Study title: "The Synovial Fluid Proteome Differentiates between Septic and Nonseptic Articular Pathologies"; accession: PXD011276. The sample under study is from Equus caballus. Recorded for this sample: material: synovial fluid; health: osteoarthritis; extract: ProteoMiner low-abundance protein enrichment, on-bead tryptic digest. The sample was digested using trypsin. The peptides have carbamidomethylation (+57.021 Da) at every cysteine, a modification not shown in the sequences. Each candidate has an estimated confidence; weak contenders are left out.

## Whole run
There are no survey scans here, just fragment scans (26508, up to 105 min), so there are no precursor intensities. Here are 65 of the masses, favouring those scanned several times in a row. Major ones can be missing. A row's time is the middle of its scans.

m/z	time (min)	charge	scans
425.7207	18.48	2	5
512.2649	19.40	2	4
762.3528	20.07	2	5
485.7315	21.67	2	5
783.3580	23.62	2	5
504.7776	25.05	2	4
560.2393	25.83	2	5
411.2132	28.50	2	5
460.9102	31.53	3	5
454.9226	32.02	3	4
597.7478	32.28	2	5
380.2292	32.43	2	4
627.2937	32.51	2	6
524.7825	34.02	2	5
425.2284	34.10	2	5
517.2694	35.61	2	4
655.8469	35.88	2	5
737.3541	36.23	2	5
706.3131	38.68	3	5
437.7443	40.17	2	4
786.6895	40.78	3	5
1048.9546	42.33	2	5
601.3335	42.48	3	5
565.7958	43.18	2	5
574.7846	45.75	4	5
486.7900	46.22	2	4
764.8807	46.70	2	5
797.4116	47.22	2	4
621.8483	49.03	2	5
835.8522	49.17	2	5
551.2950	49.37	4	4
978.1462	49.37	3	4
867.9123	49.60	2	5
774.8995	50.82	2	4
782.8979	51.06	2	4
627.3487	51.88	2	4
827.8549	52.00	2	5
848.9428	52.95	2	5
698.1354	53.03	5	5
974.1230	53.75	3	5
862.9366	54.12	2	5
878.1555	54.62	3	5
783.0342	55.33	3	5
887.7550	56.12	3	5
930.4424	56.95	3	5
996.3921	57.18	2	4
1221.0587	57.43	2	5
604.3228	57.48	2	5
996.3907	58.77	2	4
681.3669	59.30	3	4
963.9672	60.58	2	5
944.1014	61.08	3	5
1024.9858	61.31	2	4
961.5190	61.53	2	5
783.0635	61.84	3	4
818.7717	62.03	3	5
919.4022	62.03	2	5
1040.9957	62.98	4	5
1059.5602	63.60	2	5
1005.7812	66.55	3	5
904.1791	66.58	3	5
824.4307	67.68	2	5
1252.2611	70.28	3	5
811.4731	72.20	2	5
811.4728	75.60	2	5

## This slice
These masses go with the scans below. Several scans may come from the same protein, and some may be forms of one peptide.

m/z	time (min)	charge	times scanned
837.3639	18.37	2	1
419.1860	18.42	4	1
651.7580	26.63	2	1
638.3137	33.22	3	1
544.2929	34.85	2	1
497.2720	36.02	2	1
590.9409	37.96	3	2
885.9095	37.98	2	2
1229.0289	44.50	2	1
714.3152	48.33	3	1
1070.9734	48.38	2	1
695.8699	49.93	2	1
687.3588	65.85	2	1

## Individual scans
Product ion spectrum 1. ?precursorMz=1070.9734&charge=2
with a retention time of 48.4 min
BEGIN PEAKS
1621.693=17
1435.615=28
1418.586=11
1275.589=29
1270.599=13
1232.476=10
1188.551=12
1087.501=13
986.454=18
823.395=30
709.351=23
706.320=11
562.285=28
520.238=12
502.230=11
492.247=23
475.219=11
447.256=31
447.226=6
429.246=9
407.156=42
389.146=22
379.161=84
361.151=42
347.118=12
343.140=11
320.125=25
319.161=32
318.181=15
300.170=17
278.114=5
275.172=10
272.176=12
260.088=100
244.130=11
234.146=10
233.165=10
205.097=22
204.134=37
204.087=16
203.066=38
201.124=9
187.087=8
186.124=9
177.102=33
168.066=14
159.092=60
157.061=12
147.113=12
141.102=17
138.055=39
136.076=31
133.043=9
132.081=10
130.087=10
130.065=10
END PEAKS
Peak labels:
ion	m/z
y(1)-NH3	130.087
imm(C(cam))	133.043
imm(Y)	136.076
y(1)	147.113
imm(W)	159.092
int GF-CO	177.102
y(2)-H2O	186.124
b(2)	203.066
y(2)	204.134
int GF	205.097
int DK	244.130
b(3)	260.088
int LW-CO	272.176
int YN	278.114
int LW	300.170
int GFL	318.181
y(3)	319.161
int DGF	320.125
int WC	347.118
a(4)	379.161
b(4)-H2O	389.146
b(4)	407.156
y(4)-H2O	429.246
y(4)	447.256
a(5)	492.247
b(5)-H2O	502.230
b(5)	520.238
y(5)	562.285
b(6)	706.320
y(6)	709.351
y(7)	823.395
y(8)	986.454
y(9)	1087.501
y(10)	1188.551
y(11)	1275.589
y(12)-NH3	1418.586
y(12)	1435.615
y(13)	1621.693
First choice: SDGFLWCSTTYNFDKDGK (confident)
From: 72 kDa type IV collagenase (MMP2, A0A3Q2H348)

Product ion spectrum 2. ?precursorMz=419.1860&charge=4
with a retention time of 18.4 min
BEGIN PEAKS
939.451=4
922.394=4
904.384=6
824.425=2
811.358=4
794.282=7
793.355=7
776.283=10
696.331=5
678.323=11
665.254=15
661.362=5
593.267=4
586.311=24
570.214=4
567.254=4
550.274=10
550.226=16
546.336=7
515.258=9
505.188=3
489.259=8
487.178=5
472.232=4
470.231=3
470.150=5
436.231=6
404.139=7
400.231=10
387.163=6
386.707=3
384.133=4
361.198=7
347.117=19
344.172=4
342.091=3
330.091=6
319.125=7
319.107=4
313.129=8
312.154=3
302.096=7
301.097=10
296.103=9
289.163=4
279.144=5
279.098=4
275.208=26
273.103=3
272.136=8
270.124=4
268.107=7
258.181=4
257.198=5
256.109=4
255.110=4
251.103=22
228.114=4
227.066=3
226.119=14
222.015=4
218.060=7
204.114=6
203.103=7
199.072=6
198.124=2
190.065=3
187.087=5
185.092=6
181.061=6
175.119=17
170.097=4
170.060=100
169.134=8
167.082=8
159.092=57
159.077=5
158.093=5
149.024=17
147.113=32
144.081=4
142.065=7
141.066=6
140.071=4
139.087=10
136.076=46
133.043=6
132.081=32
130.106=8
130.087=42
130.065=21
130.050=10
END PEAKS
Peak labels:
ion	m/z
y(1)-NH3	130.087
imm(C(cam))	133.043
imm(Y)	136.076
y(1)	147.113
imm(W)	159.092
y(2)-H2O	257.198
y(2)-NH3	258.181
y(2)	275.208
int CGT-H2O	301.097
int CGT	319.107
a(2)	319.125
b(2)	347.117
int DRD	387.163
int RDK	400.231
b(3)	404.139
y(7)(2+)	470.231
b(4)-H2O	487.178
b(4)	505.188
int DRDK	515.258
y(4)	546.336
int DYDR	550.226
y(5)	661.362
y(6)	824.425
y(7)	939.451
First choice: WCGTTEDYDRDKK (confident)
From: 72 kDa type IV collagenase (MMP2, A0A3Q2H348)

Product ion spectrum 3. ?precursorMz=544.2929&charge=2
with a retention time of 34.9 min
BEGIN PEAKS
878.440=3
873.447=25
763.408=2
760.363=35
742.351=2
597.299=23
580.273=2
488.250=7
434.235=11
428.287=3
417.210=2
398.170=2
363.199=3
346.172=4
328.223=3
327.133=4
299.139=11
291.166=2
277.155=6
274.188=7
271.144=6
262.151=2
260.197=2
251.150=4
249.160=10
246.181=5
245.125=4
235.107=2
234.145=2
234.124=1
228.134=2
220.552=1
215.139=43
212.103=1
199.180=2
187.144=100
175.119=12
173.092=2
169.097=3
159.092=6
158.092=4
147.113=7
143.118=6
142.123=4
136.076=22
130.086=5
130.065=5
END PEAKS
Peak labels:
ion	m/z
imm(Y)	136.076
y(1)-NH3	158.092
int AT	173.092
y(1)	175.119
a(2)	187.144
b(2)	215.139
int YA	235.107
y(2)-NH3	245.125
int IY-CO	249.160
y(2)	262.151
int IY	277.155
int YY-CO	299.139
int YY	327.133
b(3)	328.223
y(3)-NH3	346.172
y(3)	363.199
int YYA	398.170
y(4)-NH3	417.210
y(4)	434.235
y(5)-NH3	580.273
y(5)	597.299
y(6)-H2O	742.351
y(6)	760.363
y(7)	873.447
First choice: TLIYYATSR (confident)
From: Immmunoglobulin lambda light chain variable region (IGL, A0A0A1E483)

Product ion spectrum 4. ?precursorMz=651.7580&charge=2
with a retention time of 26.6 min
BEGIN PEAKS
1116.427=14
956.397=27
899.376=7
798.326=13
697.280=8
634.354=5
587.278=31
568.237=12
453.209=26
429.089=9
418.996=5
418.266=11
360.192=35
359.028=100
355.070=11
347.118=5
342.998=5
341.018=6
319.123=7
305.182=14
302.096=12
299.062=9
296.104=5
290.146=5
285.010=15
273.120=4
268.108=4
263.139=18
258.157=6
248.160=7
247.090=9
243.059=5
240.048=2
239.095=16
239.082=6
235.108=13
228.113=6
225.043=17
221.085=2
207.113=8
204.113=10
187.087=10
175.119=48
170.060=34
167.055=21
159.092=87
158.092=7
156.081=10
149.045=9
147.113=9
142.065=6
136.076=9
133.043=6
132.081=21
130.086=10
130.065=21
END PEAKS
Compared with scan 2, the neutral mass is about 371.21 Da lighter. The peaks in common include that scan's b(2). Moved by the same mass: that scan's y(4) to 175.119 (y(1) here), y(5) to 290.146 (y(2) here), y(6) to 453.209 (y(3) here), y(7) to 568.237 (y(4) here).
Peak labels:
ion	m/z
imm(C(cam))	133.043
imm(Y)	136.076
y(1)-NH3	158.092
imm(W)	159.092
y(1)	175.119
y(2)-NH3	273.120
y(2)	290.146
a(2)	319.123
b(2)	347.118
y(3)	453.209
y(4)	568.237
y(5)	697.280
y(6)	798.326
y(7)	899.376
y(8)	956.397
y(9)	1116.427
First choice: WCGTTEDYDR (confident)
From: 72 kDa type IV collagenase (MMP2, A0A3Q2H348)

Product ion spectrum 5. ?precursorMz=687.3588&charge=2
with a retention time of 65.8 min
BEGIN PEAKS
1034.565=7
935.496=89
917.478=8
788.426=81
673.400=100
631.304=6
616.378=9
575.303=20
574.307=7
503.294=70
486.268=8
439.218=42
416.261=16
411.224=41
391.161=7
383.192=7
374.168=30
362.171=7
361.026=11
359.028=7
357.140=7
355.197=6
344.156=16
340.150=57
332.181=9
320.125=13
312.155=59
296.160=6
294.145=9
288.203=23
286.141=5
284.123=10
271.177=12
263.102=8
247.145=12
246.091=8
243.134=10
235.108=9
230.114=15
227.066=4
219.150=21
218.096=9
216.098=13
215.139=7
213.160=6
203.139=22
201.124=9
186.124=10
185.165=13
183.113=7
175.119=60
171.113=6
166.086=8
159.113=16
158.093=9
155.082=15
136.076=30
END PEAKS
Peak labels:
ion	m/z
y(1)-NH3	158.093
int GI	171.113
y(1)	175.119
int IS-H2O	183.113
int IV-CO	185.165
int IS	201.124
int IV	213.160
int SQ	216.098
int VF-CO	219.150
b(2)	227.066
int FD-CO	235.108
int VF	247.145
int FD	263.102
y(2)-NH3	271.177
int DGI	286.141
y(2)	288.203
a(3)	312.155
int FDG	320.125
b(3)	340.150
int VFD	362.171
a(4)	411.224
y(3)	416.261
b(4)	439.218
y(4)-NH3	486.268
y(4)	503.294
y(5)	616.378
y(6)	673.400
y(7)	788.426
y(8)-H2O	917.478
y(8)	935.496
y(9)	1034.565
First choice: [-17.0265]-QDIVFDGISQIR (confident)
From: 72 kDa type IV collagenase (MMP2, A0A3Q2H348)

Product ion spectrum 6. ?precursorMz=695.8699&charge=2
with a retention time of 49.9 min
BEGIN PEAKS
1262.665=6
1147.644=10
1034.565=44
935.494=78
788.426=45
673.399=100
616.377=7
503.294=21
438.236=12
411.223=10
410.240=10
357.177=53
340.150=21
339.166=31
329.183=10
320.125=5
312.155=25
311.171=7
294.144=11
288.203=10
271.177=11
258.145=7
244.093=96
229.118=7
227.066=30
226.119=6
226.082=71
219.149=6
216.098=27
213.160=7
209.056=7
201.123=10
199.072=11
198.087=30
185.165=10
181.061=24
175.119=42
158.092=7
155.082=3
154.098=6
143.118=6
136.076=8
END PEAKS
Compared with scan 5, this peptide measures about 17.02 Da heavier. Recurring here: that scan's y(1), y(2), y(4), y(5), y(6), y(7), y(8) and y(9). Moved by the same mass: that scan's b(2) to 244.093, b(3) to 357.177.
Peak labels:
ion	m/z
y(1)-NH3	158.092
y(1)	175.119
int IV-CO	185.165
int IS	201.123
int IV	213.160
a(2)	216.098
b(2)-H2O	226.082
b(2)-NH3	227.066
int DI	229.118
b(2)	244.093
int GIS	258.145
y(2)-NH3	271.177
y(2)	288.203
int FDG	320.125
a(3)	329.183
b(3)-H2O	339.166
b(3)-NH3	340.150
b(3)	357.177
b(4)-H2O	438.236
y(4)	503.294
y(5)	616.377
y(6)	673.399
y(7)	788.426
y(8)	935.494
y(9)	1034.565
y(10)	1147.644
y(11)	1262.665
First choice: QDIVFDGISQIR (confident)
From: 72 kDa type IV collagenase (MMP2, A0A3Q2H348)

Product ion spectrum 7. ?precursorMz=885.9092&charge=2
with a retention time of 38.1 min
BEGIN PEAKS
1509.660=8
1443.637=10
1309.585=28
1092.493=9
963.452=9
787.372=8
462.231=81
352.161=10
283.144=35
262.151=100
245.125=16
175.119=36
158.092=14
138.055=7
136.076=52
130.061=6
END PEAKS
Peak labels:
ion	m/z
imm(Y)	136.076
y(1)-NH3	158.092
y(1)	175.119
y(2)-NH3	245.125
y(2)	262.151
a(2)	283.144
y(4)	462.231
y(8)	963.452
y(9)	1092.493
b(10)	1309.585
y(12)-NH3	1443.637
b(12)	1509.660
First choice: YFPDRETWVDAESR (probable)
From: Aggrecan core protein (ACAN, F7C3C6)

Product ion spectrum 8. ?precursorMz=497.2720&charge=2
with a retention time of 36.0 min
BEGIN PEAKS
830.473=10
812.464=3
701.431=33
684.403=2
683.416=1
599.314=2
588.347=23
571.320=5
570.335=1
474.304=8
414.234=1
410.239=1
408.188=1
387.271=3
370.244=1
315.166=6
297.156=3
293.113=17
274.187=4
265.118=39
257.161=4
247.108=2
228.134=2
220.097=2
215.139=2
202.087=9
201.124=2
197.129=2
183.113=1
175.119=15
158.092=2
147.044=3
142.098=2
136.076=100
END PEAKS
Peak labels:
ion	m/z
imm(Y)	136.076
y(1)-NH3	158.092
y(1)	175.119
int SL-H2O	183.113
int SL	201.124
int IN	228.134
y(2)-NH3	257.161
a(2)	265.118
y(2)	274.187
b(2)	293.113
int INS-H2O	297.156
int INS	315.166
y(3)-NH3	370.244
y(3)	387.271
int NSLV	414.234
y(4)	474.304
y(5)-H2O	570.335
y(5)-NH3	571.320
y(5)	588.347
y(6)-H2O	683.416
y(6)-NH3	684.403
y(6)	701.431
y(7)-H2O	812.464
y(7)	830.473
First choice: YEINSLVR (confident)
From: Aggrecan core protein (ACAN, F7C3C6)

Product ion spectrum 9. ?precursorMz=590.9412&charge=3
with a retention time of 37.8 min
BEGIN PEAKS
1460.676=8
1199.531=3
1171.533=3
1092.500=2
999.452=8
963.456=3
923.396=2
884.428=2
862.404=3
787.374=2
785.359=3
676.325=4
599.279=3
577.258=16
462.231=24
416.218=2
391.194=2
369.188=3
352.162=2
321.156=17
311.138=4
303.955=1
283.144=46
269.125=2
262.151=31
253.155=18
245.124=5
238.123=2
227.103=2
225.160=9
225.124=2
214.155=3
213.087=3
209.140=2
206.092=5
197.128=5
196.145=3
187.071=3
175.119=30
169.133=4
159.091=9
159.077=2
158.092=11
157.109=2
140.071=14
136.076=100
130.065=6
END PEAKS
The same neutral mass as scan 7, in a different charge state and at about the same time. Shared peaks include that scan's y(1), y(2), y(4), y(8) and y(9).
Peak labels:
ion	m/z
imm(Y)	136.076
y(1)-H2O	157.109
y(1)-NH3	158.092
int DA-CO	159.077
imm(W)	159.091
y(1)	175.119
int DA	187.071
int PD	213.087
y(2)-NH3	245.124
y(2)	262.151
a(2)	283.144
b(2)	311.138
int PDR	369.188
y(3)	391.194
y(4)	462.231
y(5)	577.258
int PDRET	599.279
y(6)	676.325
int PDRETW	785.359
y(7)	862.404
y(8)	963.456
y(9)	1092.500
y(12)	1460.676
First choice: YFPDRETWVDAESR (confident)
From: Aggrecan core protein (ACAN, F7C3C6)

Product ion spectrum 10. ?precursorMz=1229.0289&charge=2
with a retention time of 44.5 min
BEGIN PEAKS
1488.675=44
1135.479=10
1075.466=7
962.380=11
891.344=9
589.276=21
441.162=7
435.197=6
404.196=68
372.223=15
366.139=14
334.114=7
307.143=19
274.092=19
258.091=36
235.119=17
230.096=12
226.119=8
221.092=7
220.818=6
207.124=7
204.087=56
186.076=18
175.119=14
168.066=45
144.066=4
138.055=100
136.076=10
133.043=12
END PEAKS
Peak labels:
ion	m/z
imm(C(cam))	133.043
imm(Y)	136.076
b(2)	221.092
y(2)	307.143
y(3)	404.196
int PHEA	435.197
y(5)	589.276
b(7)	891.344
b(8)	962.380
b(9)	1075.466
First choice: YGFCPHEALFTMGGNADGQPCK (probable)
From: 72 kDa type IV collagenase (MMP2, A0A3Q2H348)

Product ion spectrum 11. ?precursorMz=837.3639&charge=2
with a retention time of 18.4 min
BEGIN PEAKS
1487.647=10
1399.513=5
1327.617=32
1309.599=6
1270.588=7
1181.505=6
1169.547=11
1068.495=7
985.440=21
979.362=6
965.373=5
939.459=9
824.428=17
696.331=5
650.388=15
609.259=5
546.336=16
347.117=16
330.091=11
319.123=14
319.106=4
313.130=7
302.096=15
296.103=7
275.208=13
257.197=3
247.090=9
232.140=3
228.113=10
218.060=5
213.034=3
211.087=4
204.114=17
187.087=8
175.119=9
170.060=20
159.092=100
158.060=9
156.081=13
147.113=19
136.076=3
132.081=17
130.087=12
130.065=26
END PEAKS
The same neutral mass as scan 2, in a different charge state and at about the same time. The peaks in common include that scan's b(2), y(1), y(2), y(4), y(6) and y(7).
Peak labels:
ion	m/z
y(1)-NH3	130.087
imm(Y)	136.076
y(1)	147.113
imm(W)	159.092
int CG	218.060
y(2)-H2O	257.197
y(2)	275.208
int CGT	319.106
a(2)	319.123
b(2)	347.117
y(4)	546.336
y(6)	824.428
y(7)	939.459
y(8)	1068.495
y(9)	1169.547
y(10)	1270.588
y(11)-H2O	1309.599
y(11)	1327.617
b(11)	1399.513
y(12)	1487.647
First choice: WCGTTEDYDRDKK (confident)
From: 72 kDa type IV collagenase (MMP2, A0A3Q2H348)

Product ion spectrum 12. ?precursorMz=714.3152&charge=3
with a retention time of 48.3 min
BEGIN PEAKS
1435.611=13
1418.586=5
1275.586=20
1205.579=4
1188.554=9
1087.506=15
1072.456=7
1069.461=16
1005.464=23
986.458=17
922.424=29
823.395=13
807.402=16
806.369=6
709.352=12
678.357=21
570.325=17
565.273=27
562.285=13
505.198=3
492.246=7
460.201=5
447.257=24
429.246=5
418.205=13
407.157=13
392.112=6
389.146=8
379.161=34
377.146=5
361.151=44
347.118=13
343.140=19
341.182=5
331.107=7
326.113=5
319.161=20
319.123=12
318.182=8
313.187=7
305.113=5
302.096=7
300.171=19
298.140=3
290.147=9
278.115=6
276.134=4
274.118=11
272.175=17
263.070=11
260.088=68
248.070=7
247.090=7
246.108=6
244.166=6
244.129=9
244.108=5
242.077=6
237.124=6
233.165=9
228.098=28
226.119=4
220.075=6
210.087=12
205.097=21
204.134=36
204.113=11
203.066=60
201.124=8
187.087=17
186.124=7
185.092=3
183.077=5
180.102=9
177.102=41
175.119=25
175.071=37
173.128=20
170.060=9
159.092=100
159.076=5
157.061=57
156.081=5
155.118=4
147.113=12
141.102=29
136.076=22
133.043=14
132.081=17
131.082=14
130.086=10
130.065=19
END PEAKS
Same neutral mass as scan 1, in a different charge state and at about the same time. The peaks in common include scan 1's y(5), y(6), y(7), y(8), y(9), y(10), y(11) and y(12).
Peak labels:
ion	m/z
y(1)-NH3	130.086
imm(C(cam))	133.043
imm(Y)	136.076
y(1)	147.113
imm(W)	159.092
a(2)	175.071
y(2)-H2O	186.124
b(2)	203.066
y(2)	204.134
b(3)-H2O	242.077
b(3)	260.088
int GFL	318.182
y(3)	319.161
int NFD	377.146
a(4)	379.161
b(4)-H2O	389.146
b(4)	407.157
y(4)-H2O	429.246
y(4)	447.257
int LWC	460.201
y(5)	562.285
y(6)	709.352
y(7)-NH3	806.369
y(7)	823.395
y(8)	986.458
y(9)	1087.506
y(10)	1188.554
y(11)	1275.586
y(12)-NH3	1418.586
y(12)	1435.611
First choice: SDGFLWCSTTYNFDKDGK (confident)
From: 72 kDa type IV collagenase (MMP2, A0A3Q2H348)
Probably mixed in: ASSIM[+15.9949]DELFQDR (2+), giving b(2) 159.076, y(1) 175.119, b(3) 246.108, y(2) 290.147, y(3) 418.205, y(4) 565.273, y(5) 678.357, y(6) 807.402, y(7) 922.424, y(8) 1069.461

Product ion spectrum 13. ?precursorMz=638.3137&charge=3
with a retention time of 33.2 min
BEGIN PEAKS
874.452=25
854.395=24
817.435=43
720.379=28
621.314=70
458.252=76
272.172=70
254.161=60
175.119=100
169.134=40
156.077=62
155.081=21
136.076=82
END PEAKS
Peak labels:
ion	m/z
imm(Y)	136.076
int PG	155.081
y(1)	175.119
b(2)	254.161
y(3)	458.252
y(4)	621.314
y(5)	720.379
y(6)	817.435
b(8)	854.395
y(7)	874.452
First choice: PRPGESTEANGPVYPWR (confident)
From: Cartilage intermediate layer protein 2 (CILP2, F7CCP9)

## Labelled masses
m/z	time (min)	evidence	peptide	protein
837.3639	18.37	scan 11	WCGTTEDYDRDKK	MMP2
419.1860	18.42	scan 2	WCGTTEDYDRDKK	MMP2
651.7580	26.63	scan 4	WCGTTEDYDR	MMP2
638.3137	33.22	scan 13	PRPGESTEANGPVYPWR	CILP2
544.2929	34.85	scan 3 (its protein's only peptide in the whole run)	TLIYYATSR	IGL (rests on one peptide)
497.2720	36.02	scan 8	YEINSLVR	ACAN
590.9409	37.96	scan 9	YFPDRETWVDAESR	ACAN
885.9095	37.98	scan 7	YFPDRETWVDAESR	ACAN
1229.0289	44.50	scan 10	YGFCPHEALFTMGGNADGQPCK	MMP2
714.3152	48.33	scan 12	SDGFLWCSTTYNFDKDGK	MMP2
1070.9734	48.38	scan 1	SDGFLWCSTTYNFDKDGK	MMP2
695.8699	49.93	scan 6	QDIVFDGISQIR	MMP2
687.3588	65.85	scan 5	[-17.0265]-QDIVFDGISQIR	MMP2

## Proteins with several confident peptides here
- Scans 1, 2, 4, 5, 6, 10, 11 and 12: 5 peptides of 72 kDa type IV collagenase (MMP2, A0A3Q2H348). These scans cover residues 254-293, 317-329 and 470-481 of its 659 residues.
- Scans 7, 8 and 9: 2 peptides of Aggrecan core protein (ACAN, F7C3C6). These scans cover residues 2469-2482 and 2601-2608 of its 2665 residues.